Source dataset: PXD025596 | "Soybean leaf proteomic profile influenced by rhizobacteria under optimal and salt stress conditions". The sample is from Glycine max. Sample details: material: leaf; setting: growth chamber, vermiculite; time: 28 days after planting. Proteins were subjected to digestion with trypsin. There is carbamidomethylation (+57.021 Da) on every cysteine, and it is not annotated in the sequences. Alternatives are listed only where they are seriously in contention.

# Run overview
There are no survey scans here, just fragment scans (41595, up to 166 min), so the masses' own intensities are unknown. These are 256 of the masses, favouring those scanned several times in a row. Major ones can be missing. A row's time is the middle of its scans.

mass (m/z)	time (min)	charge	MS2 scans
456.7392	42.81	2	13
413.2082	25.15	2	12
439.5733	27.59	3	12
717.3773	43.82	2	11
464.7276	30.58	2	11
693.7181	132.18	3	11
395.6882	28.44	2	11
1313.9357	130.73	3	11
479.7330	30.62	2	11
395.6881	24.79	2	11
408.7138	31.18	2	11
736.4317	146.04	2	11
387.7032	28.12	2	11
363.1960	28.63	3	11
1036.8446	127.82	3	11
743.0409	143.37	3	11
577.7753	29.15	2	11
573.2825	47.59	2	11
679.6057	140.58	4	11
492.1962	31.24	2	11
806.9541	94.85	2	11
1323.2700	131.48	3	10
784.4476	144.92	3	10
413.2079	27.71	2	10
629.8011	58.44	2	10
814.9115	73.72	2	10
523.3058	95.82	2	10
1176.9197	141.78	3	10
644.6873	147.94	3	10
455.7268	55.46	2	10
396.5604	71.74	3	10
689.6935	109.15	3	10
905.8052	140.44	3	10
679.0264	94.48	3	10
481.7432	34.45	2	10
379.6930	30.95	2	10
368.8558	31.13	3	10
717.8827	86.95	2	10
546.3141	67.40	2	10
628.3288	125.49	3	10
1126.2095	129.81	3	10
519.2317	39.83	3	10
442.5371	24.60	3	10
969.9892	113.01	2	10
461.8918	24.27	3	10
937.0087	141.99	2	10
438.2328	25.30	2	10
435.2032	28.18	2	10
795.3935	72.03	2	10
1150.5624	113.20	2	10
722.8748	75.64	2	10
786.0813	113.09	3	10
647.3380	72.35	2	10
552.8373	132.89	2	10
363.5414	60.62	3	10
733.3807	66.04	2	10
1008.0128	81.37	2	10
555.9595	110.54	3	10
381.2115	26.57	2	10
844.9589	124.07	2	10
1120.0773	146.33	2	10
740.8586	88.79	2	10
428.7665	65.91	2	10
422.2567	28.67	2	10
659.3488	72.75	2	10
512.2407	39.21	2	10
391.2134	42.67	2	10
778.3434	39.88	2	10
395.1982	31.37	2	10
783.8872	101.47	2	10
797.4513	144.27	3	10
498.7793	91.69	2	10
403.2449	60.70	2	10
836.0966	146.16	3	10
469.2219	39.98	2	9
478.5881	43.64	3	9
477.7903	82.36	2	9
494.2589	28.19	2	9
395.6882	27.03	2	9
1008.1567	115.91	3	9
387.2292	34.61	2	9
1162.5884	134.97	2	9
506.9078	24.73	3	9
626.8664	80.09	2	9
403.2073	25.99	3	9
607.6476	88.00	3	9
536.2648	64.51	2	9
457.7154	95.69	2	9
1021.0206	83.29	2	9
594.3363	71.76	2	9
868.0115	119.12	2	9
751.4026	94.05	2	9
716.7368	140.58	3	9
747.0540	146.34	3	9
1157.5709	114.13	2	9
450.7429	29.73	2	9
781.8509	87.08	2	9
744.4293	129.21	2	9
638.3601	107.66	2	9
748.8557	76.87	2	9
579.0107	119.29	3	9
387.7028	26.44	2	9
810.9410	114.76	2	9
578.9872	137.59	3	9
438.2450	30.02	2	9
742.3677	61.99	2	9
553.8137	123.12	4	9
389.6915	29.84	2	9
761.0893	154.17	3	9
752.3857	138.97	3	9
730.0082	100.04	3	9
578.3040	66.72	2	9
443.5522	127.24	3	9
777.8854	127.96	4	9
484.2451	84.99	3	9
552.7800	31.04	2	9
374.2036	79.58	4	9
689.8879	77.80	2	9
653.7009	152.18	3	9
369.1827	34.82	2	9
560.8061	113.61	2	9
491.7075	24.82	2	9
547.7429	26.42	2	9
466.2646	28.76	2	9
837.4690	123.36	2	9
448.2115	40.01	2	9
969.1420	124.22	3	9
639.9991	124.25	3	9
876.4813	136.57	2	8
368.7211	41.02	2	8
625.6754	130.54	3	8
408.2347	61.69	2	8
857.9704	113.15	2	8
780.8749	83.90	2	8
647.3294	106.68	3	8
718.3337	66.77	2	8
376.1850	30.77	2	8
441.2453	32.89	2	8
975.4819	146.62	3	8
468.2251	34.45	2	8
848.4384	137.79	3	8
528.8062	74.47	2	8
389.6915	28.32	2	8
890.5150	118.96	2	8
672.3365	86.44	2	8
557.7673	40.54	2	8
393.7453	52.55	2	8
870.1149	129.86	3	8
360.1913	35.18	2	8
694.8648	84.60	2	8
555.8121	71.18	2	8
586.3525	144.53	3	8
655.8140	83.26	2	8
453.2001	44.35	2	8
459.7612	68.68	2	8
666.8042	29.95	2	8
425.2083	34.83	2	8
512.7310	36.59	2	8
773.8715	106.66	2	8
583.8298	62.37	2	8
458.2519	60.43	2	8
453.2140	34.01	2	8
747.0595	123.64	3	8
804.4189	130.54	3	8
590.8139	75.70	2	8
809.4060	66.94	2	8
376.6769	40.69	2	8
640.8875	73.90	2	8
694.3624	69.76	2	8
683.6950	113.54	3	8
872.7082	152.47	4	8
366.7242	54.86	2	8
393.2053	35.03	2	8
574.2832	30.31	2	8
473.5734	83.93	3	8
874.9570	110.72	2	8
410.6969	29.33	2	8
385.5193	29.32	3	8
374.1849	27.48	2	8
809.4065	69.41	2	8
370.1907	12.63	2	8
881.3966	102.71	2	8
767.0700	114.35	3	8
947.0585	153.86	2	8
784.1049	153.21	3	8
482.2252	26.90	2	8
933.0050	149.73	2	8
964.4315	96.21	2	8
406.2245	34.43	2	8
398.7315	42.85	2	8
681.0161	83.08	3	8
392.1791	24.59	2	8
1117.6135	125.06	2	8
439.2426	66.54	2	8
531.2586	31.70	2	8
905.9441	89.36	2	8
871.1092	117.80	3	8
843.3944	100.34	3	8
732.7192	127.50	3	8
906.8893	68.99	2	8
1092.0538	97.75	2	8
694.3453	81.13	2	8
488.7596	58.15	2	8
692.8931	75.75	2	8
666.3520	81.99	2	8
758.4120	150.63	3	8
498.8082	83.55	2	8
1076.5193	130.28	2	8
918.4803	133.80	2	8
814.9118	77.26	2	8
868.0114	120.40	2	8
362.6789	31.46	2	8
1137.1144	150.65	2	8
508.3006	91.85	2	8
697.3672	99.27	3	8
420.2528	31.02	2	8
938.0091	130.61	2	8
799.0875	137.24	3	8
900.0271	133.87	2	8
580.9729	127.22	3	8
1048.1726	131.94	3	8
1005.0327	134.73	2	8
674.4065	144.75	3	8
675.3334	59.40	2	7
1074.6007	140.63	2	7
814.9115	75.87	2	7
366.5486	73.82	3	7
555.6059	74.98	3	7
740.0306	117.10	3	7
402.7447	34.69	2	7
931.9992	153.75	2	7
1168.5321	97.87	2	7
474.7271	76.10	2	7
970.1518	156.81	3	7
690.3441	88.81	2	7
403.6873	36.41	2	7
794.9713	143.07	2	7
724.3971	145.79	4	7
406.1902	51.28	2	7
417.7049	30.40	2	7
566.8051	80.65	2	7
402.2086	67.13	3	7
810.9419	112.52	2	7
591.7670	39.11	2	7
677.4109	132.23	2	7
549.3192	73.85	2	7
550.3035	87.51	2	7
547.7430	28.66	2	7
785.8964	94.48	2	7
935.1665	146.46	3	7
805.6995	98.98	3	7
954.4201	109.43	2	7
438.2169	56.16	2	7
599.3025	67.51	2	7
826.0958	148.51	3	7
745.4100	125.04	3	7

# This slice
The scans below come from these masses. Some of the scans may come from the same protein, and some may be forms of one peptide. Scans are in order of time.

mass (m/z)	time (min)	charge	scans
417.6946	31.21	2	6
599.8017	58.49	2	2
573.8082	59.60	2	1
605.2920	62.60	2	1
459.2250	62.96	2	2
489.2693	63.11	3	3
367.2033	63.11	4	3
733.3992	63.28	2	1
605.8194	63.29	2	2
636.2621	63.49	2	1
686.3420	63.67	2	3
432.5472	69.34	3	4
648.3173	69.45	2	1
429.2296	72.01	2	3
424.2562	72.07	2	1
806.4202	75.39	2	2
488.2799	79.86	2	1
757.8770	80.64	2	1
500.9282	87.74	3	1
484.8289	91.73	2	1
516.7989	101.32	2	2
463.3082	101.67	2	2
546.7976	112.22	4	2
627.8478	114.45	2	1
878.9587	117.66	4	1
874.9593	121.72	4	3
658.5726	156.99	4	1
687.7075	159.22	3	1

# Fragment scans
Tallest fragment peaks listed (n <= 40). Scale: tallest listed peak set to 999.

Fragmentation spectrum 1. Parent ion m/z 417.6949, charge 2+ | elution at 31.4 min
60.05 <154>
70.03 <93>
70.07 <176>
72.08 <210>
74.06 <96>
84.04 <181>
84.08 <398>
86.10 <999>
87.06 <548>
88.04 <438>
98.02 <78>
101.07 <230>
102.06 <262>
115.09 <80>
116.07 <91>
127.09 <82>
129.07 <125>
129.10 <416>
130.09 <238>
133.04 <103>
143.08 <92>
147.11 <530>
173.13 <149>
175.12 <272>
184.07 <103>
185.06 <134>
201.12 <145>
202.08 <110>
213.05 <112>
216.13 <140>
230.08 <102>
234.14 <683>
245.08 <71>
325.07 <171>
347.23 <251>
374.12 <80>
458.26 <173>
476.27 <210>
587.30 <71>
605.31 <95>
Best match: NDEELSK (0.99)
Peak assignments:
ion	m/z
y(1)	147.11
y(2)	234.14
y(3)	347.23
y(4)	476.27
y(5)	605.31
b(2)	230.08
y(1)-H2O	129.10
y(1)-NH3	130.09
y(2)-H2O	216.13
y(4)-H2O	458.26
y(5)-H2O	587.30
b(2)-NH3	213.05
a(1)	87.06
a(2)	202.08
internal-LS-CO	173.13
internal-LS	201.12
internal-DE	245.08
internal-DEE	374.12
S immonium	60.05
E-H2O immonium	84.04
K-NH3 immonium	84.08
L/I immonium	86.10
D immonium	88.04
E immonium	102.06

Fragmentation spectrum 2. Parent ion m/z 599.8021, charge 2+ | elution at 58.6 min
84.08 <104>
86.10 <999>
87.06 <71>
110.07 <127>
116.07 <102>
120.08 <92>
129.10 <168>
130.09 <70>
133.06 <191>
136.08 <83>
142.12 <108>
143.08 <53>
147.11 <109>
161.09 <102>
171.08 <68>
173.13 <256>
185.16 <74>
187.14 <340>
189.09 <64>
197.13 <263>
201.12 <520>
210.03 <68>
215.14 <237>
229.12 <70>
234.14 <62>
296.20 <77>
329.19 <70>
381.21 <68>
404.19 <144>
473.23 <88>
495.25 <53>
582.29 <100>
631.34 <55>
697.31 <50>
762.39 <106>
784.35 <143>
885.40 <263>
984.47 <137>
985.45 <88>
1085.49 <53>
Best match: ITVTSDSNFSK (0.99)
Peak assignments:
ion	m/z
y(1)	147.11
y(2)	234.14
y(3)	381.21
y(4)	495.25
y(5)	582.29
y(6)	697.31
y(7)	784.35
y(8)	885.40
y(9)	984.47
y(10)	1085.49
b(2)	215.14
y(1)-H2O	129.10
y(1)-NH3	130.09
b(2)-H2O	197.13
b(3)-H2O	296.20
a(2)	187.14
internal-TS-CO	161.09
internal-TS-H2O	171.08
internal-TV-CO	173.13
internal-TS	189.09
internal-TV	201.12
K-NH3 immonium	84.08
L/I immonium	86.10
N immonium	87.06
F immonium	120.08

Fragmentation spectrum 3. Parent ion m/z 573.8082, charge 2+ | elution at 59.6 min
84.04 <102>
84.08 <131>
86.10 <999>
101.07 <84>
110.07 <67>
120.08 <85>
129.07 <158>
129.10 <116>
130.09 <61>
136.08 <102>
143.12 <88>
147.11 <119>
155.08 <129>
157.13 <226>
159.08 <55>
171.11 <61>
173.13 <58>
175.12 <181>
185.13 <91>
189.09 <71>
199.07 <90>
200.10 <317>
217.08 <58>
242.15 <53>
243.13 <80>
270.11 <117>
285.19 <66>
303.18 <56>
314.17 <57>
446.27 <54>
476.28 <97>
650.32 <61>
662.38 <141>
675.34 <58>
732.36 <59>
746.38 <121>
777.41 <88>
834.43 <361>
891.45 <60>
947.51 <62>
Best match: AGALGDSVTVTR (0.99)
Peak assignments:
ion	m/z
y(1)	175.12
y(4)	476.28
y(6)	662.38
y(7)	777.41
y(8)	834.43
y(9)	947.51
b(2)	129.07
b(3)	200.10
a(2)	101.07
internal-LG-CO	143.12
internal-AL-CO	157.13
internal-LG	171.11
internal-AL	185.13
internal-GAL	242.15
L/I immonium	86.10

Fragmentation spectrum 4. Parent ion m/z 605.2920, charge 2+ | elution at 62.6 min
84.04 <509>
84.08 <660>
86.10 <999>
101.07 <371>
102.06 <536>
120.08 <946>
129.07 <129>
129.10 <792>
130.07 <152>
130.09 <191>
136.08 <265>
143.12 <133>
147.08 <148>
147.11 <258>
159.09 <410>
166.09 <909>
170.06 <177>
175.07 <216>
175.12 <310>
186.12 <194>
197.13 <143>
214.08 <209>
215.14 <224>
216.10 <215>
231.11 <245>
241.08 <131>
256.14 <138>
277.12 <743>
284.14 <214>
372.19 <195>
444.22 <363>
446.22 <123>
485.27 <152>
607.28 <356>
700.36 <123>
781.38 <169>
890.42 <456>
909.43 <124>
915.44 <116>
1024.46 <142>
Best match: GKGEIGSASQEF (0.99)
Peak assignments:
ion	m/z
y(1)	166.09
y(10)	1024.46
b(2)	186.12
b(4)	372.19
b(5)	485.27
b(8)	700.36
b(10)	915.44
y(2)-H2O	277.12
internal-GSA	216.10
E-H2O immonium	84.04
K-NH3 immonium	84.08
L/I immonium	86.10
Q immonium	101.07
E immonium	102.06
F immonium	120.08

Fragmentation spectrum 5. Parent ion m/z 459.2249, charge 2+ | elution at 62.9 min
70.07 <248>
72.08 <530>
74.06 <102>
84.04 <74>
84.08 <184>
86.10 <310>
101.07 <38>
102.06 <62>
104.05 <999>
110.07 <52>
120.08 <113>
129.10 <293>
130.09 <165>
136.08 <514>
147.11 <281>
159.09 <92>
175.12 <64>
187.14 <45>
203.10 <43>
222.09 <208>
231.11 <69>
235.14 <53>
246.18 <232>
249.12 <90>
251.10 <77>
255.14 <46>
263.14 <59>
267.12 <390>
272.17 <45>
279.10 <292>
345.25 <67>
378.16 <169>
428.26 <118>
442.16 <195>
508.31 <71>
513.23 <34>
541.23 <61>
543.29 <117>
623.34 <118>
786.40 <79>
Best match: MYDYVVK (0.99)
Peak assignments:
ion	m/z
y(1)	147.11
y(2)	246.18
y(3)	345.25
y(4)	508.31
y(5)	623.34
y(6)	786.40
y(1)-H2O	129.10
y(1)-NH3	130.09
a(2)	267.12
internal-YV-CO	235.14
internal-YD-CO	251.10
internal-YV	263.14
internal-YD	279.10
internal-DYV	378.16
internal-YDY	442.16
internal-YDYV	541.23
V immonium	72.08
K-NH3 immonium	84.08
M immonium	104.05
Y immonium	136.08

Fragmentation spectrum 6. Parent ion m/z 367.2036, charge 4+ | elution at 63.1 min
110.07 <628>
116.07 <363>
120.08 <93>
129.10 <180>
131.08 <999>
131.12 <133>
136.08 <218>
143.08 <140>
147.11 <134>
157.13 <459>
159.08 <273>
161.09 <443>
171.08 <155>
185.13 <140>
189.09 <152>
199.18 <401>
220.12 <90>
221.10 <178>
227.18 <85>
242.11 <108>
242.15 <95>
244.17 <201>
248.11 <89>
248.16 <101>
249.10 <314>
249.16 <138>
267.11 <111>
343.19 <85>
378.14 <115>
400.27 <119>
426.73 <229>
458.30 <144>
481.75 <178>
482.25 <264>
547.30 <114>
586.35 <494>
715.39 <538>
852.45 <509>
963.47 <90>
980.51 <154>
Best match: TSALIQHEWRPK (0.99)
Peak assignments:
ion	m/z
y(1)	147.11
y(2)	244.17
y(3)	400.27
y(4)	586.35
y(5)	715.39
y(6)	852.45
y(6)++	426.73
y(7)	980.51
y(8)++	547.30
b(2)	189.09
y(1)-H2O	129.10
y(7)-NH3	963.47
y(7)-H2O++	481.75
y(7)-NH3++	482.25
b(2)-H2O	171.08
b(3)-H2O	242.11
a(2)	161.09
internal-SA-CO	131.08
internal-AL-CO	157.13
internal-SA	159.08
internal-AL	185.13
internal-LI-CO	199.18
internal-LI	227.18
internal-IQ	242.15
internal-HE-H2O	249.10
internal-HE	267.11
internal-WR	343.19
H immonium	110.07

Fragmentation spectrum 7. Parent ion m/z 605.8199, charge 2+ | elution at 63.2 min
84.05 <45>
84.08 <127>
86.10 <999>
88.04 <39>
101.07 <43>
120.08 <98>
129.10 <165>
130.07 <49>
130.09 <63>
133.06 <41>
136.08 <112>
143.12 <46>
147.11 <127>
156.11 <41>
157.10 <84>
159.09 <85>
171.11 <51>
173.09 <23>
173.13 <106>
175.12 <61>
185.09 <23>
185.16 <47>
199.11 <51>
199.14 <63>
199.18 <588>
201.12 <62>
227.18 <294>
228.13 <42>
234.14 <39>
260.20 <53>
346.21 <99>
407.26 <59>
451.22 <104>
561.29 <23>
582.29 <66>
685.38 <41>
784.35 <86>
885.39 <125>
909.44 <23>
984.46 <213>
Best match: IIVTSDSNFSK (0.99)
Peak assignments:
ion	m/z
y(1)	147.11
y(2)	234.14
y(5)	582.29
y(7)	784.35
y(8)	885.39
y(9)	984.46
b(2)	227.18
y(1)-H2O	129.10
y(1)-NH3	130.09
a(2)	199.18
internal-VT-CO	173.13
internal-VT	201.12
K-NH3 immonium	84.08
L/I immonium	86.10
D immonium	88.04
F immonium	120.08

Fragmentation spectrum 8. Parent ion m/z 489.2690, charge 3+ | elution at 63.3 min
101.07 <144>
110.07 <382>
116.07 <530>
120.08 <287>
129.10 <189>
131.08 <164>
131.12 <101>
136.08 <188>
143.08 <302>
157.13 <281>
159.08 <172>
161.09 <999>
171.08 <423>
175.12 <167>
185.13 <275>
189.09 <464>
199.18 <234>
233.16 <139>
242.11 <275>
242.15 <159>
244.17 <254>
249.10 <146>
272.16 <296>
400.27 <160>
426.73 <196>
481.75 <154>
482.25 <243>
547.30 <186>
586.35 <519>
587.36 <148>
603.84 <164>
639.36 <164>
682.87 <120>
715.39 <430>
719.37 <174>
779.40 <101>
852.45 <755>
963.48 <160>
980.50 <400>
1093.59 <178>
Same neutral mass as scan 6, at another charge and at about the same time. The peaks in common include that scan's y(2), y(3), y(4), y(5), y(6), y(6)++, y(7) and y(8)++.
Best match: TSALIQHEWRPK (0.99)
Peak assignments:
ion	m/z
y(2)	244.17
y(3)	400.27
y(4)	586.35
y(5)	715.39
y(6)	852.45
y(6)++	426.73
y(7)	980.50
y(8)	1093.59
y(8)++	547.30
y(9)++	603.84
y(10)++	639.36
y(11)++	682.87
b(2)	189.09
y(1)-H2O	129.10
y(7)-NH3	963.48
y(7)-H2O++	481.75
y(7)-NH3++	482.25
b(2)-H2O	171.08
b(3)-H2O	242.11
a(2)	161.09
internal-SA-CO	131.08
internal-AL-CO	157.13
internal-SA	159.08
internal-AL	185.13
internal-IQ	242.15
internal-SAL	272.16
Q immonium	101.07
H immonium	110.07

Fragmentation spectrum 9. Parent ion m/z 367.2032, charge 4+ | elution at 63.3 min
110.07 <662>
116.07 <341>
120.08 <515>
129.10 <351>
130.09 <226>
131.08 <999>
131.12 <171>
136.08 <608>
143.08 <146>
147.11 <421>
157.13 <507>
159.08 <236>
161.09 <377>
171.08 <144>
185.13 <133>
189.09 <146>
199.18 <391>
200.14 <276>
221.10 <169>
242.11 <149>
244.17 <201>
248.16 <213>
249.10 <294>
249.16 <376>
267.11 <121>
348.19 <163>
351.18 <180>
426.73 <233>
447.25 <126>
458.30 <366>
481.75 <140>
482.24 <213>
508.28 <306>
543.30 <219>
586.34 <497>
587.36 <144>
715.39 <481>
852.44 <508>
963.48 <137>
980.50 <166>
The same neutral mass as scan 8, at another charge and at about the same time. Recurring here: scan 8's b(2), y(2), y(4), y(5), y(6), y(6)++ and y(7).
Best match: TSALIQHEWRPK (0.99)
Peak assignments:
ion	m/z
y(1)	147.11
y(2)	244.17
y(4)	586.34
y(5)	715.39
y(6)	852.44
y(6)++	426.73
y(7)	980.50
b(2)	189.09
y(1)-H2O	129.10
y(1)-NH3	130.09
y(7)-NH3	963.48
y(7)-H2O++	481.75
y(7)-NH3++	482.24
b(2)-H2O	171.08
b(3)-H2O	242.11
a(2)	161.09
H immonium	110.07

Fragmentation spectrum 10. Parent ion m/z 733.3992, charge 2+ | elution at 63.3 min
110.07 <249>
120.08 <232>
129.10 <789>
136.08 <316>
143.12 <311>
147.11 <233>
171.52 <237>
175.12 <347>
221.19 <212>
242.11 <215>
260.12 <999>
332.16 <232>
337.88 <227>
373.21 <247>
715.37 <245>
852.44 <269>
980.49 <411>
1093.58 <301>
Same neutral mass as scan 9, at another charge and at about the same time. Recurring here: that scan's y(1), y(5), y(6) and y(7).
Best match: TSALIQHEWRPK (0.90)
Peak assignments:
ion	m/z
y(1)	147.11
y(5)	715.37
y(6)	852.44
y(7)	980.49
y(8)	1093.58
b(3)	260.12
b(4)	373.21
y(1)-H2O	129.10
b(3)-H2O	242.11
H immonium	110.07

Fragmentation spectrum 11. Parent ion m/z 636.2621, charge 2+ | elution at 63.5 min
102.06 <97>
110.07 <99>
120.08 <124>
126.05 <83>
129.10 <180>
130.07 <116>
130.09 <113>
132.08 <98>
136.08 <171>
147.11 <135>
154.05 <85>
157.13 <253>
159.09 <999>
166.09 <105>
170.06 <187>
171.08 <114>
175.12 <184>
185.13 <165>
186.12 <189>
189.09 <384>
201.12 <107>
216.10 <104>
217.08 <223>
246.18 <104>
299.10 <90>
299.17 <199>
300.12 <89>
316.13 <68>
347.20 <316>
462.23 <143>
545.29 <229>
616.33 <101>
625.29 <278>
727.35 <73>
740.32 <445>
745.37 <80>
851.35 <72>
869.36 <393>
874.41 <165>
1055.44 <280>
Best match: SEWEDYDATR (0.99)
Peak assignments:
ion	m/z
y(1)	175.12
y(3)	347.20
y(4)	462.23
y(5)	625.29
y(6)	740.32
y(7)	869.36
y(8)	1055.44
b(2)	217.08
y(7)-H2O	851.35
a(2)	189.09
internal-EW	316.13
E immonium	102.06
Y immonium	136.08
W immonium	159.09
Probably co-isolated: ALNVEEAPSDVK (2+, m/z 636.33): y(1) 147.11, b(2) 185.13, y(2) 246.18, b(3) 299.17, y(5) 545.29, y(6) 616.33, y(7) 745.37, y(8) 874.41

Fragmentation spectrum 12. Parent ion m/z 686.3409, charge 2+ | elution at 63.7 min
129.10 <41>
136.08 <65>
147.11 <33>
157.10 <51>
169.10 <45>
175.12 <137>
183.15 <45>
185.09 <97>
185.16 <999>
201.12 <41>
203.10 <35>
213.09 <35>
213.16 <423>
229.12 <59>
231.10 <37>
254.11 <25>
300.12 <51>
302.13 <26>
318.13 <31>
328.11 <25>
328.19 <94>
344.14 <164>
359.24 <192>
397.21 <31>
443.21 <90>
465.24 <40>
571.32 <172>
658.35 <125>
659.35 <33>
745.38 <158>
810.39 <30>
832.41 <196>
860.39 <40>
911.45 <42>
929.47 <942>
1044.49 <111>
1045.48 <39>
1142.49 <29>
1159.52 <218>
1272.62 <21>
Best match: VLDDPSSSPDALR (0.99)
Peak assignments:
ion	m/z
y(1)	175.12
y(3)	359.24
y(5)	571.32
y(6)	658.35
y(7)	745.38
y(8)	832.41
y(9)	929.47
y(9)++	465.24
y(10)	1044.49
y(11)	1159.52
b(2)	213.16
b(3)	328.19
b(4)	443.21
y(11)-NH3	1142.49
a(2)	185.16
internal-PS-CO	157.10
internal-PS	185.09
internal-LD-CO	201.12
internal-DP	213.09
internal-LD	229.12
internal-DPS	300.12
internal-DDP	328.11
internal-LDD	344.14
internal-PDAL	397.21

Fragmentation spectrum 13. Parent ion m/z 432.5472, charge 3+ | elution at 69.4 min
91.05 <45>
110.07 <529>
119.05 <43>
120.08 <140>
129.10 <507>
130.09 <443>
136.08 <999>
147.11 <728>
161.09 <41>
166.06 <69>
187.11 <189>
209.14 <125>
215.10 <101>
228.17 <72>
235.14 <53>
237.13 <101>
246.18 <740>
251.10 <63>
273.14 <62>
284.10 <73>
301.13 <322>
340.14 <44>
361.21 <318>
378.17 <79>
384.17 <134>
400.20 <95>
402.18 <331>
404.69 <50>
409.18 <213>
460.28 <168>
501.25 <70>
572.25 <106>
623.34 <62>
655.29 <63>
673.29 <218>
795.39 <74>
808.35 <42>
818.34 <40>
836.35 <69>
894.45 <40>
Best match: TYHVGDYVDVK (0.99)
Peak assignments:
ion	m/z
y(1)	147.11
y(2)	246.18
y(3)	361.21
y(4)	460.28
y(5)	623.34
y(7)	795.39
b(3)	402.18
b(4)	501.25
b(6)	673.29
b(7)	836.35
y(1)-H2O	129.10
y(1)-NH3	130.09
y(2)-H2O	228.17
b(3)-H2O	384.17
b(6)-H2O	655.29
b(7)-H2O	818.34
internal-VD-CO	187.11
internal-HV-CO	209.14
internal-VD	215.10
internal-HV	237.13
internal-YH-CO	273.14
internal-YH	301.13
internal-DYV	378.17
internal-YHV	400.20
internal-HVGD	409.18
H immonium	110.07
Y immonium	136.08

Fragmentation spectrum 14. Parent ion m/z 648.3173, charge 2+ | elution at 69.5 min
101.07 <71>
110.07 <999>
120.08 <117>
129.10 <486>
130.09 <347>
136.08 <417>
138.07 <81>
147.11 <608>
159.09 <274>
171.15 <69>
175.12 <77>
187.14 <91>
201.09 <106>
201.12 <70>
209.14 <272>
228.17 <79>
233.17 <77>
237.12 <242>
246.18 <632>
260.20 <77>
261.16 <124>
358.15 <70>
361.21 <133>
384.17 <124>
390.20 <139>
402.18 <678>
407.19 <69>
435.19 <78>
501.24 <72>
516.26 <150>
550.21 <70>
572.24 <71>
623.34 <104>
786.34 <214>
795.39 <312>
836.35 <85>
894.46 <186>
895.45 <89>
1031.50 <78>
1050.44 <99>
The same neutral mass as scan 13, at another charge and at about the same time. The peaks in common include scan 13's b(3), b(4), b(7), y(1), y(2), y(3), y(5) and y(7).
Best match: TYHVGDYVDVK (0.99)
Peak assignments:
ion	m/z
y(1)	147.11
y(2)	246.18
y(3)	361.21
y(5)	623.34
y(7)	795.39
y(8)	894.46
y(9)	1031.50
y(9)++	516.26
b(3)	402.18
b(4)	501.24
b(7)	836.35
b(9)	1050.44
y(1)-H2O	129.10
y(1)-NH3	130.09
y(2)-H2O	228.17
b(3)-H2O	384.17
a(2)	237.12
internal-VGDY	435.19
H immonium	110.07
Y immonium	136.08

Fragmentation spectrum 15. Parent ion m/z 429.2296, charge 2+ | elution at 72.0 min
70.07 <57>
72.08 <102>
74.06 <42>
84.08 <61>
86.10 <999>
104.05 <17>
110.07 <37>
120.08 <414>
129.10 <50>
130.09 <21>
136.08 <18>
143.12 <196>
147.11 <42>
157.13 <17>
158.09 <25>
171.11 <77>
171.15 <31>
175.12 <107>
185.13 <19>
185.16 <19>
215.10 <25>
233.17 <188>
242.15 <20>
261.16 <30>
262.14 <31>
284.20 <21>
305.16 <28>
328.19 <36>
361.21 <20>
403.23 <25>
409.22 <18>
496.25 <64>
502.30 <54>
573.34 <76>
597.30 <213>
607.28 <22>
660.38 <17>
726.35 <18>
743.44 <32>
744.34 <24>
Best match: LFTSSFR (0.90)
Peak assignments:
ion	m/z
y(1)	175.12
y(3)	409.22
y(4)	496.25
y(5)	597.30
b(2)	261.16
y(1)-NH3	158.09
y(2)-NH3	305.16
y(6)-H2O	726.35
a(2)	233.17
T immonium	74.06
L/I immonium	86.10
F immonium	120.08

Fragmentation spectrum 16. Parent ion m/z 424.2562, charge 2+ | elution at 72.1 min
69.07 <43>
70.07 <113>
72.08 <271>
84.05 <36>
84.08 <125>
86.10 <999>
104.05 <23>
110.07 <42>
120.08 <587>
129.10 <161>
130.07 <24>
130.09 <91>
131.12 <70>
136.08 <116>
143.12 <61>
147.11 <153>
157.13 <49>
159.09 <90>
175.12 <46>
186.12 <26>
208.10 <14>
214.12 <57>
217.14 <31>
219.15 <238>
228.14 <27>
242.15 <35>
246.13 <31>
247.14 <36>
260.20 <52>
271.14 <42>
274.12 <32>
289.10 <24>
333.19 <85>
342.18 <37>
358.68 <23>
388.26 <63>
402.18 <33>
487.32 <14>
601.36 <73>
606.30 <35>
Best match: FVNVGALK (0.99)
Peak assignments:
ion	m/z
y(1)	147.11
y(2)	260.20
y(4)	388.26
y(5)	487.32
y(6)	601.36
b(2)	247.14
y(1)-H2O	129.10
y(1)-NH3	130.09
a(2)	219.15
a(3)	333.19
internal-VN-CO	186.12
internal-VN	214.12
internal-VGA	228.14
internal-GAL	242.15
internal-NVG	271.14
internal-NVGA	342.18
V immonium	72.08
K-NH3 immonium	84.08
L/I immonium	86.10
F immonium	120.08

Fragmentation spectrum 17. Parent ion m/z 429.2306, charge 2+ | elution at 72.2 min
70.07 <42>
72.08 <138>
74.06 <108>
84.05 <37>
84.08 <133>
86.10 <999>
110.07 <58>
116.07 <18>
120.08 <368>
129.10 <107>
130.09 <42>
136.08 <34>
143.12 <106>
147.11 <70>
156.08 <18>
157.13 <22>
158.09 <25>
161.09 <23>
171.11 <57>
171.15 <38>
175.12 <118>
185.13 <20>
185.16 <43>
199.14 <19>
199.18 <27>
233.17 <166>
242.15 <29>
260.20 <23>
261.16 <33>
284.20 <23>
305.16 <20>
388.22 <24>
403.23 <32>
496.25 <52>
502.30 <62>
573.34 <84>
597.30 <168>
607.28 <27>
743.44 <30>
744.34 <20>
Same precursor as scan 15 and at about the same time. Recurring here: scan 15's b(2), y(1), y(4) and y(5).
Best match: LFTSSFR (0.85)
Peak assignments:
ion	m/z
y(1)	175.12
y(4)	496.25
y(5)	597.30
b(2)	261.16
y(1)-NH3	158.09
y(2)-NH3	305.16
a(2)	233.17
T immonium	74.06
L/I immonium	86.10
F immonium	120.08

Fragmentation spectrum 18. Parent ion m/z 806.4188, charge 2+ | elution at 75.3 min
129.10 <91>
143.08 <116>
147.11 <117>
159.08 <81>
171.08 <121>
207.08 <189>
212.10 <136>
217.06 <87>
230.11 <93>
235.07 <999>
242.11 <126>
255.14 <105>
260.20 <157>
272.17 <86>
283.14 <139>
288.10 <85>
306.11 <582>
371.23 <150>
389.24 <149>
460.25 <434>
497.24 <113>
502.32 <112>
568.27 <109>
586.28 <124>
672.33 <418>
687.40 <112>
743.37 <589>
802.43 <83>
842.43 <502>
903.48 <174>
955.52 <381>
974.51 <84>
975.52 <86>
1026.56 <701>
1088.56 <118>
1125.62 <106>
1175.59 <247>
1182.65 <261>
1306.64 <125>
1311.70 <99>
Best match: AASAEGVALVAPDTSPR (0.99)
Peak assignments:
ion	m/z
y(2)	272.17
y(4)	460.25
y(6)	672.33
y(7)	743.37
y(8)	842.43
y(9)	955.52
y(10)	1026.56
y(11)	1125.62
y(12)	1182.65
y(13)	1311.70
b(2)	143.08
b(3)	230.11
b(7)	586.28
y(2)-NH3	255.14
b(3)-H2O	212.10
b(4)-H2O	283.14
b(7)-H2O	568.27
internal-AS	159.08
Probably co-isolated: M[Oxidation]SAMSNATDNAIELK (2+, m/z 806.37): y(1) 147.11, b(2) 235.07, y(2) 260.20, b(3) 306.11, y(3) 389.24, y(4) 502.32, y(6) 687.40, y(7) 802.43, y(8) 903.48, y(9) 974.51, y(10) 1088.56, y(11) 1175.59

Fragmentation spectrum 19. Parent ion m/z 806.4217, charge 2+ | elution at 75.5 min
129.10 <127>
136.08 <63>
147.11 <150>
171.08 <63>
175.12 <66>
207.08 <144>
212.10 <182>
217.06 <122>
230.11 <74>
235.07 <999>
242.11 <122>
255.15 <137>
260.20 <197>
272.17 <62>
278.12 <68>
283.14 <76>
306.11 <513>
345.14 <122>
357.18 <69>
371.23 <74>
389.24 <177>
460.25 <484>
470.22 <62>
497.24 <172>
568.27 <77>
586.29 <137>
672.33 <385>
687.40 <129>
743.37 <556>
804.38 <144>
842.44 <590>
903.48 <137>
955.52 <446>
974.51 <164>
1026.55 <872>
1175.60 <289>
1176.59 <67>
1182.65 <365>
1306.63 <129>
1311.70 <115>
The same precursor as scan 18 and at about the same time. The peaks in common include scan 18's y(4), y(6), y(7), y(8), y(9), y(10), y(12) and y(13).
Best match: AASAEGVALVAPDTSPR (0.99)
Peak assignments:
ion	m/z
y(1)	175.12
y(2)	272.17
y(4)	460.25
y(6)	672.33
y(7)	743.37
y(8)	842.44
y(9)	955.52
y(10)	1026.55
y(12)	1182.65
y(13)	1311.70
b(3)	230.11
b(7)	586.29
y(2)-NH3	255.15
b(3)-H2O	212.10
b(4)-H2O	283.14
b(7)-H2O	568.27
internal-SAEG	345.14
internal-AEGV	357.18
Probably co-isolated: M[Oxidation]SAMSNATDNAIELK (2+, m/z 806.37): y(1) 147.11, b(2) 235.07, y(2) 260.20, b(3) 306.11, y(3) 389.24, y(6) 687.40, y(8) 903.48, y(9) 974.51, y(12) 1306.63

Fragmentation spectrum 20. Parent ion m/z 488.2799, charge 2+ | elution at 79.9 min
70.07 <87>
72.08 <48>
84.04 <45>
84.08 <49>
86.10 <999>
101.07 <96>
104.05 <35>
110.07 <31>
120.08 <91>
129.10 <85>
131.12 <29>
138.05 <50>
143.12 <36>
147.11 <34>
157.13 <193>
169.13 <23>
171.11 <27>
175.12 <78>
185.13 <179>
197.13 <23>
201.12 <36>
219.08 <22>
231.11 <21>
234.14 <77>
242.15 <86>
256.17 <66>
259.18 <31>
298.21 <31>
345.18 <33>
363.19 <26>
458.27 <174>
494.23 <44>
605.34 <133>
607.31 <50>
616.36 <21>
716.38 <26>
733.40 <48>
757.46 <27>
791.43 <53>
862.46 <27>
Best match: LAALLMESK (0.99)
Peak assignments:
ion	m/z
y(1)	147.11
y(2)	234.14
y(3)	363.19
y(4)	494.23
y(5)	607.31
y(7)	791.43
y(8)	862.46
b(2)	185.13
b(3)	256.17
y(1)-H2O	129.10
y(3)-H2O	345.18
a(2)	157.13
internal-ALL	298.21
E-H2O immonium	84.04
K-NH3 immonium	84.08
L/I immonium	86.10
M immonium	104.05
Probably co-isolated: AGLQFPVSR (2+, m/z 487.77): y(1) 175.12, b(3) 242.15, y(4) 458.27, y(5) 605.34, y(6) 733.40

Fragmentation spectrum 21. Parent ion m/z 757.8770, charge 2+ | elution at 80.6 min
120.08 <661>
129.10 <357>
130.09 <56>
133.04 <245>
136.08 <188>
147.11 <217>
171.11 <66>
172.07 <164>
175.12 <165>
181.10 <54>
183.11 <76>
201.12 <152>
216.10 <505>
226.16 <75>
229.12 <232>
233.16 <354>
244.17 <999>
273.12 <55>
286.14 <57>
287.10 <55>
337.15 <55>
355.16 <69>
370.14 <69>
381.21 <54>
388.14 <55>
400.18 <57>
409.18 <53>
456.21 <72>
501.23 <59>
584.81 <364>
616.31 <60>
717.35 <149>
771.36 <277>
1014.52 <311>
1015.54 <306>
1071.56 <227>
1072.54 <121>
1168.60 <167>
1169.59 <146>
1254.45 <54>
Best match: LDGNTPTVTWADPK (0.99)
Peak assignments:
ion	m/z
y(1)	147.11
y(2)	244.17
y(5)	616.31
y(6)	717.35
y(9)	1014.52
b(2)	229.12
b(3)	286.14
b(4)	400.18
b(5)	501.23
y(1)-H2O	129.10
y(1)-NH3	130.09
y(2)-H2O	226.16
a(2)	201.12
internal-GNT	273.12
internal-DGN	287.10
internal-DGNT	388.14

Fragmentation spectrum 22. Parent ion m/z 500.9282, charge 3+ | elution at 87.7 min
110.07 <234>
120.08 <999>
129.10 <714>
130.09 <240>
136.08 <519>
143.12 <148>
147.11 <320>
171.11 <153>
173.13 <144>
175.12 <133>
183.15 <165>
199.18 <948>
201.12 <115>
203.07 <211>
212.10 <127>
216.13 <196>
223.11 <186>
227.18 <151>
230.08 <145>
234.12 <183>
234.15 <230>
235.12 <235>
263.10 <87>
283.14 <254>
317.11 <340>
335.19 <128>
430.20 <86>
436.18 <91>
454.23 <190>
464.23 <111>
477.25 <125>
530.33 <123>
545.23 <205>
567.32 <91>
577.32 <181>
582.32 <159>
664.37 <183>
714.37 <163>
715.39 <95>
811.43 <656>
Best match: LLSDNFPHLETSK (0.99)
Peak assignments:
ion	m/z
y(1)	147.11
y(2)	234.15
y(3)	335.19
y(4)	464.23
y(5)	577.32
y(6)	714.37
y(7)	811.43
b(2)	227.18
y(1)-H2O	129.10
y(1)-NH3	130.09
y(2)-H2O	216.13
a(2)	199.18
internal-LS-CO	173.13
internal-LS	201.12
internal-SD	203.07
internal-DN	230.08
internal-PH	235.12
internal-SDN	317.11
internal-PHLE	477.25
H immonium	110.07
F immonium	120.08

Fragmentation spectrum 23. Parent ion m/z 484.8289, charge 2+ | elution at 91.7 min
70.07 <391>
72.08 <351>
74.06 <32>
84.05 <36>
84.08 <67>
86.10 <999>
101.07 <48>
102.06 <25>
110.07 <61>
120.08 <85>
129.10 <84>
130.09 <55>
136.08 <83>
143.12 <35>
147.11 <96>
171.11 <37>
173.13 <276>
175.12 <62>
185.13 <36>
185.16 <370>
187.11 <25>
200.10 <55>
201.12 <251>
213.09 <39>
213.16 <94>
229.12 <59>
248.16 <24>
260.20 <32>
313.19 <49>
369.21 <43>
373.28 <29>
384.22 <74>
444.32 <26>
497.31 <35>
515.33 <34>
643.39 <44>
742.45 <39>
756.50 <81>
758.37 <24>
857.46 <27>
Best match: IVAQIAILK (0.99)
Peak assignments:
ion	m/z
y(1)	147.11
y(2)	260.20
y(3)	373.28
y(4)	444.32
y(7)	756.50
b(2)	213.16
y(1)-H2O	129.10
y(1)-NH3	130.09
a(2)	185.16
internal-VA-CO	143.12
internal-VA	171.11
internal-IA	185.13
internal-AQ	200.10
internal-AQI	313.19
internal-AQIA	384.22
V immonium	72.08
Q-NH3 immonium	84.05
K-NH3 immonium	84.08
L/I immonium	86.10
Q immonium	101.07

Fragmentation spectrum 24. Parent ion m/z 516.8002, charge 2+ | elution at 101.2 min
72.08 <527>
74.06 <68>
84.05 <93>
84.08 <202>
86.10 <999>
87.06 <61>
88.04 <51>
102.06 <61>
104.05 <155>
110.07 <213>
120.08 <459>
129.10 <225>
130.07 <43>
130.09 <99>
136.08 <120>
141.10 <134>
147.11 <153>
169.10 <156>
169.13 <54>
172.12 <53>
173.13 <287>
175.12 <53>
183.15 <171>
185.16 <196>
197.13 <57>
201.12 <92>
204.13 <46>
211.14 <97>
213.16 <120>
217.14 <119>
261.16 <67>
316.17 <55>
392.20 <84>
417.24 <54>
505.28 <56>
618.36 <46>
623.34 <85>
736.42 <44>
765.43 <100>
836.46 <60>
Best match: VPAFLIMGGK (0.99)
Peak assignments:
ion	m/z
y(1)	147.11
y(2)	204.13
y(3)	261.16
y(4)	392.20
y(5)	505.28
y(6)	618.36
y(7)	765.43
b(2)	197.13
y(1)-H2O	129.10
y(1)-NH3	130.09
a(2)	169.13
internal-PA-CO	141.10
internal-PA	169.10
internal-PAF	316.17
V immonium	72.08
K-NH3 immonium	84.08
L/I immonium	86.10
M immonium	104.05
F immonium	120.08

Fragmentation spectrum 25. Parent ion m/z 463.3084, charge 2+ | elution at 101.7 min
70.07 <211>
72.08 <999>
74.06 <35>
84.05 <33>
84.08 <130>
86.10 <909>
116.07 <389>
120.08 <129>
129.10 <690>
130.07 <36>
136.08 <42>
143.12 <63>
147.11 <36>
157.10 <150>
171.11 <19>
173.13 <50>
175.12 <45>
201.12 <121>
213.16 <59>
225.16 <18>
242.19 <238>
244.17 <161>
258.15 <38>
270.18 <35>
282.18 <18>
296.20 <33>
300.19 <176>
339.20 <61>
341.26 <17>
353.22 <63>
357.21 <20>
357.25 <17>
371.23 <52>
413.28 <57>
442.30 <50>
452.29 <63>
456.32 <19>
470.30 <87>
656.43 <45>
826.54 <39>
Best match: VGLSLVLKP (0.99)
Peak assignments:
ion	m/z
y(1)	116.07
y(2)	244.17
y(3)	357.25
y(4)	456.32
y(6)	656.43
y(8)	826.54
b(2)	157.10
b(3)	270.18
b(4)	357.21
b(5)	470.30
b(4)-H2O	339.20
b(5)-H2O	452.29
a(2)	129.10
a(3)	242.19
a(5)	442.30
internal-GL-CO	143.12
internal-GL	171.11
internal-LS-CO	173.13
internal-LS	201.12
internal-LV	213.16
internal-GLS	258.15
internal-SLV-H2O	282.18
internal-SLV	300.19
internal-VLK	341.26
internal-GLSL	371.23
internal-LSLV	413.28
P immonium	70.07
V immonium	72.08
K-NH3 immonium	84.08
L/I immonium	86.10

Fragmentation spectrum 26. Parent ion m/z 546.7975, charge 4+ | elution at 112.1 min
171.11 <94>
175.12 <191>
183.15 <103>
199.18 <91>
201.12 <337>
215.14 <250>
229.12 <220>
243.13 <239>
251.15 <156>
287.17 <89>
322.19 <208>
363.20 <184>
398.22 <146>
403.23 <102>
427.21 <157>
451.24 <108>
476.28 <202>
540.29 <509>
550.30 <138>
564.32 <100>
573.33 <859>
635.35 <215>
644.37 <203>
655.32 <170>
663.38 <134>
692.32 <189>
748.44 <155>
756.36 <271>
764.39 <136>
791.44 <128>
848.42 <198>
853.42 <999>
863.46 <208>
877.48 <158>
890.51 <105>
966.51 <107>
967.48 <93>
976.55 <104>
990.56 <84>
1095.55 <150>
Best match: VEIAHIAELIELPTDHVER (0.99)
Peak assignments:
ion	m/z
y(1)	175.12
y(3)	403.23
y(4)	540.29
y(5)	655.32
y(6)	756.36
y(7)	853.42
y(7)++	427.21
y(8)	966.51
y(9)	1095.55
b(2)	229.12
b(5)	550.30
b(6)	663.38
b(8)	863.46
b(9)	976.55
a(2)	201.12
internal-EI-CO	215.14
internal-EI	243.13
internal-IAH	322.19
Probably co-isolated: LHFFM[Oxidation]VGFAPLTSR (3+, m/z 546.95): b(2) 251.15, y(3) 363.20, b(3) 398.22, y(4) 476.28, y(5) 573.33, y(6) 644.37, y(7) 791.44

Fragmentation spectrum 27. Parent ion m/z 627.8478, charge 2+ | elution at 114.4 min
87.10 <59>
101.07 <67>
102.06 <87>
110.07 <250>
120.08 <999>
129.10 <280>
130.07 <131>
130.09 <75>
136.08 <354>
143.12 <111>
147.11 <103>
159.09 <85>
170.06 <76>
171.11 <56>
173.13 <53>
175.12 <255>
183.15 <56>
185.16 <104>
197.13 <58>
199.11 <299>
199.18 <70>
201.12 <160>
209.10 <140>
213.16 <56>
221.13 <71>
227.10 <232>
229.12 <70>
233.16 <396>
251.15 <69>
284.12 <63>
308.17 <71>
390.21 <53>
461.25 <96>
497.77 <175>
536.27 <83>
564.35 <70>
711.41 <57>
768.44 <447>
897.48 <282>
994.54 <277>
Best match: FLPEGFYILR (0.99)
Peak assignments:
ion	m/z
y(1)	175.12
y(4)	564.35
y(5)	711.41
y(6)	768.44
y(7)	897.48
y(8)	994.54
y(8)++	497.77
a(2)	233.16
internal-PE-CO	199.11
internal-PE	227.10
internal-PEG	284.12
E immonium	102.06
F immonium	120.08
Y immonium	136.08

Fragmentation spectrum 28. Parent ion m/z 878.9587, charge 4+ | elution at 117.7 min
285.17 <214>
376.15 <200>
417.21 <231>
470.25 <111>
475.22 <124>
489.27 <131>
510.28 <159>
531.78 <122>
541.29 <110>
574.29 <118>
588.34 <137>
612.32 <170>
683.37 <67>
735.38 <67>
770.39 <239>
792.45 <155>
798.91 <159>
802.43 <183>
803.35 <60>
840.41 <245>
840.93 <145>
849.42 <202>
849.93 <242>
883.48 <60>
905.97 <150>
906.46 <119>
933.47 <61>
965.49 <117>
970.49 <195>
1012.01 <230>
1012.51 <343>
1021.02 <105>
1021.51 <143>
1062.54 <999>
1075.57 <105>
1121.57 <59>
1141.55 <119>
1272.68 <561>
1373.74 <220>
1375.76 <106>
Best match: RQPQGPKPGFM[Oxidation]VEGATLETVTPIPYDVVNDLK (0.90)
Peak assignments:
ion	m/z
y(4)	489.27
y(5)	588.34
y(7)	802.43
y(8)	965.49
y(9)	1062.54
y(9)++	531.78
y(11)	1272.68
y(12)	1373.74
b(2)	285.17
b(4)	510.28
b(7)	792.45
b(15)++	798.91
b(16)++	849.42
b(17)++	905.97
b(18)++	970.49
b(19)++	1021.02
b(10)-H2O	1075.57
b(16)-H2O++	840.41
b(19)-H2O++	1012.01
b(19)-NH3++	1012.51
internal-PYD	376.15
internal-PYDV	475.22
internal-PYDVV	574.29
b(19)++ M+1	1021.51

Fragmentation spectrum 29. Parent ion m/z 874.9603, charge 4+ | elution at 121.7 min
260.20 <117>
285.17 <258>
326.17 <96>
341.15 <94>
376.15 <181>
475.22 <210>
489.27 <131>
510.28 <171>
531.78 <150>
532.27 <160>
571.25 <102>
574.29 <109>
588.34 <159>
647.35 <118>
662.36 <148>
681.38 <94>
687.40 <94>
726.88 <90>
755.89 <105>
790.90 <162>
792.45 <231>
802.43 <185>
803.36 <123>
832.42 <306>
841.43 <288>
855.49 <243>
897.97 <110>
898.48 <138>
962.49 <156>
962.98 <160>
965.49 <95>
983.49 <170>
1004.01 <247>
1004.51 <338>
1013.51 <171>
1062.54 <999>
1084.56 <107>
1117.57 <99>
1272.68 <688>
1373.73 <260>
Against scan 28, the neutral mass is about 15.99 Da lighter. The peaks in common include scan 28's y(4), y(5), y(7), y(8), y(9), y(9)++, y(11) and y(12). Shifted by that mass, divided by the ion's charge: that scan's b(15)++ to 790.90, b(16)++ to 841.43, b(17)++ to 897.97, b(18)++ to 962.49.
Best match: RQPQGPKPGFMVEGATLETVTPIPYDVVNDLK (0.99)
Peak assignments:
ion	m/z
y(2)	260.20
y(4)	489.27
y(5)	588.34
y(6)	687.40
y(7)	802.43
y(8)	965.49
y(9)	1062.54
y(9)++	531.78
y(11)	1272.68
y(12)	1373.73
b(2)	285.17
b(4)	510.28
b(7)	792.45
b(12)++	662.36
b(13)++	726.88
b(15)++	790.90
b(16)++	841.43
b(17)++	897.97
b(18)++	962.49
b(31)+++	1117.57
b(16)-H2O++	832.42
b(19)-H2O++	1004.01
b(19)-NH3++	1004.51
internal-PYD	376.15
internal-PYDV	475.22
internal-PYDVV	574.29
b(17)++ M+1	898.48

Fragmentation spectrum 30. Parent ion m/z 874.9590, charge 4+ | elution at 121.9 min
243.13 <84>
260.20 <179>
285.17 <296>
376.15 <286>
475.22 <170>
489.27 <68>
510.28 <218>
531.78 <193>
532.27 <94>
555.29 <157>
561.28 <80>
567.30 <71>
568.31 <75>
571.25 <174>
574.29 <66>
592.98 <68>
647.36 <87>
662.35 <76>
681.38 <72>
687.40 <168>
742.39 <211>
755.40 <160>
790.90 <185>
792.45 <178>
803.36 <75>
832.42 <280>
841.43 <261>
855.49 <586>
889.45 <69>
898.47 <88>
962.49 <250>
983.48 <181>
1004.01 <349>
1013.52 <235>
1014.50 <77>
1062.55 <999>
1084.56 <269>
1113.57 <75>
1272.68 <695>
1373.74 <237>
The same precursor as scan 29 and at about the same time. Shared peaks include that scan's b(18)++, y(2), y(4), y(6), y(9), y(9)++, y(11) and y(12).
Best match: RQPQGPKPGFMVEGATLETVTPIPYDVVNDLK (0.90)
Peak assignments:
ion	m/z
y(2)	260.20
y(4)	489.27
y(6)	687.40
y(9)	1062.55
y(9)++	531.78
y(11)	1272.68
y(12)	1373.74
b(2)	285.17
b(4)	510.28
b(5)	567.30
b(7)	792.45
b(12)++	662.35
b(14)++	755.40
b(15)++	790.90
b(16)++	841.43
b(16)+++	561.28
b(18)++	962.49
b(21)+++	742.39
b(16)-H2O++	832.42
b(17)-NH3++	889.45
b(19)-H2O++	1004.01
internal-LE	243.13
internal-PYD	376.15
internal-PYDV	475.22
internal-PYDVV	574.29

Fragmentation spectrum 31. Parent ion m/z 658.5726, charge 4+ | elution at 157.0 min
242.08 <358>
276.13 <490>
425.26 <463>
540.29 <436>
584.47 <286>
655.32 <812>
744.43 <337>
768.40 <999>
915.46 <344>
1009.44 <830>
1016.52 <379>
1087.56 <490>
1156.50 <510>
Best match: FQPGYDHLYYFIATFIDDHIR (0.90)
Peak assignments:
ion	m/z
y(3)	425.26
y(4)	540.29
y(5)	655.32
y(6)	768.40
y(7)	915.46
y(8)	1016.52
y(9)	1087.56
b(2)	276.13

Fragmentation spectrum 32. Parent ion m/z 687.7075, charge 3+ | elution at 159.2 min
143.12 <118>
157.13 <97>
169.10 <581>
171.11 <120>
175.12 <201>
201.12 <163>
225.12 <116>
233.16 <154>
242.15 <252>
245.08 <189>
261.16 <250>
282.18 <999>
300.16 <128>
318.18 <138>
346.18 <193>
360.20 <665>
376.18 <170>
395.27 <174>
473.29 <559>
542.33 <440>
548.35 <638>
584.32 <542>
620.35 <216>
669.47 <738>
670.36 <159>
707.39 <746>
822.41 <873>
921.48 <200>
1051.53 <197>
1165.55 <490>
Best match: LQPAIIFIDEVDSFLGQR (0.99)
Peak assignments:
ion	m/z
y(1)	175.12
y(3)	360.20
y(4)	473.29
y(5)	620.35
y(6)	707.39
y(7)	822.41
y(8)	921.48
y(10)	1165.55
b(2)	242.15
b(2)-NH3	225.12
internal-LG-CO	143.12
internal-PA	169.10
internal-LG	171.11
internal-IF-CO	233.16
internal-DE	245.08
internal-IF	261.16
internal-PAI	282.18
internal-FLG	318.18
internal-PAII	395.27
internal-PAIIF	542.33

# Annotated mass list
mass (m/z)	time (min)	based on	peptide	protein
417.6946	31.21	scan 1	NDEELSK	Histone H2A (C6SV65)
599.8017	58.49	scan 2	ITVTSDSNFSK	a variant or close relative of 60S ribosomal protein L22-2 (K7MZW1)
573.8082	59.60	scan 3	AGALGDSVTVTR	a variant or close relative of 60S ribosomal protein L22-2 (K7MZW1)
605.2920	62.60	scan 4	GKGEIGSASQEF	Histone H2A (C6SV65)
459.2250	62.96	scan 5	MYDYVVK	S-formylglutathione hydrolase (I1JGB2)
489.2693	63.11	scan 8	TSALIQHEWRPK	Uncharacterized protein (I1N4A7)
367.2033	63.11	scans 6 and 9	TSALIQHEWRPK	Uncharacterized protein (I1N4A7)
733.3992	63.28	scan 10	TSALIQHEWRPK	Uncharacterized protein (I1N4A7)
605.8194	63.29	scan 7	IIVTSDSNFSK	60S ribosomal protein L22-2 (K7MZW1)
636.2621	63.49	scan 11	SEWEDYDATR	S-formylglutathione hydrolase (I1JGB2)
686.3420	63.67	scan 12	VLDDPSSSPDALR	PCI domain-containing protein (C6TGF3)
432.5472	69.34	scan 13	TYHVGDYVDVK	60S ribosomal protein L21 (C6SZS1)
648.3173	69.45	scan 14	TYHVGDYVDVK	60S ribosomal protein L21 (C6SZS1)
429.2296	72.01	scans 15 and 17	LFTSSFR	rpl20
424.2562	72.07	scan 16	FVNVGALK	AB hydrolase-1 domain-containing protein (I1M0D1)
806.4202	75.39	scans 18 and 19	AASAEGVALVAPDTSPR	S-formylglutathione hydrolase (I1JGB2)
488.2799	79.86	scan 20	LAALLMESK	PCI domain-containing protein (C6TGF3)
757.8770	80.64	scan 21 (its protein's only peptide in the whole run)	LDGNTPTVTWADPK	RRM domain-containing protein (I1JS33) (rests on one peptide)
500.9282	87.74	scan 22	LLSDNFPHLETSK	a variant or close relative of S-formylglutathione hydrolase (I1JGB2)
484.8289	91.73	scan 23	IVAQIAILK	rpl20
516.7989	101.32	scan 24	VPAFLIMGGK	AB hydrolase-1 domain-containing protein (I1M0D1)
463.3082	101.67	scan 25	VGLSLVLKP	Uncharacterized protein (I1N4A7)
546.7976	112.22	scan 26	VEIAHIAELIELPTDHVER	PCI domain-containing protein (C6TGF3)
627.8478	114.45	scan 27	FLPEGFYILR	AB hydrolase-1 domain-containing protein (I1M0D1)
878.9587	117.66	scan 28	RQPQGPKPGFM[Oxidation]VEGATLETVTPIPYDVVNDLK	60S ribosomal protein L21 (C6SZS1)
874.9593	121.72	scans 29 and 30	RQPQGPKPGFMVEGATLETVTPIPYDVVNDLK	60S ribosomal protein L21 (C6SZS1)
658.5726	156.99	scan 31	FQPGYDHLYYFIATFIDDHIR	S-formylglutathione hydrolase (I1JGB2)
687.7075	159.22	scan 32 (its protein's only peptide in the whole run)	LQPAIIFIDEVDSFLGQR	AAA+ ATPase domain-containing protein (I1KAX2) (rests on one peptide)

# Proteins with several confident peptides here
- Scans 1 and 4: 2 peptides of Histone H2A (LOC100305465, C6SV65). These scans cover residues 95-101 and 129-140 of its 140 residues.
- Scans 2, 3 and 7: 3 peptides of 60S ribosomal protein L22-2 (LOC100499714, K7MZW1) or of its close relatives.
- Scans 5, 11, 18, 19, 22 and 31: 5 peptides of S-formylglutathione hydrolase (LOC100796669, I1JGB2) or of its close relatives.
- Scans 6, 8, 9, 10 and 25: 2 peptides of Uncharacterized protein (LOC100777928, I1N4A7). These scans cover residues 237-248 and 268-276 of its 276 residues.
- Scans 12, 20 and 26: 3 peptides of PCI domain-containing protein (C6TGF3). These scans cover residues 32-44, 133-141 and 344-362 of its 487 residues.
- Scans 13, 14, 28, 29 and 30: 2 peptides of 60S ribosomal protein L21 (LOC100500046, C6SZS1). These scans cover residues 33-43 and 130-161 of its 164 residues.
- Scans 15, 17 and 23: 2 peptides of Large ribosomal subunit protein bL20c (rpl20, P19948). These scans cover residues 19-25 and 97-105 of its 130 residues.
- Scans 16, 24 and 27: 3 peptides of AB hydrolase-1 domain-containing protein (LOC100790275, I1M0D1). These scans cover residues 8-15, 163-172 and 268-277 of its 334 residues.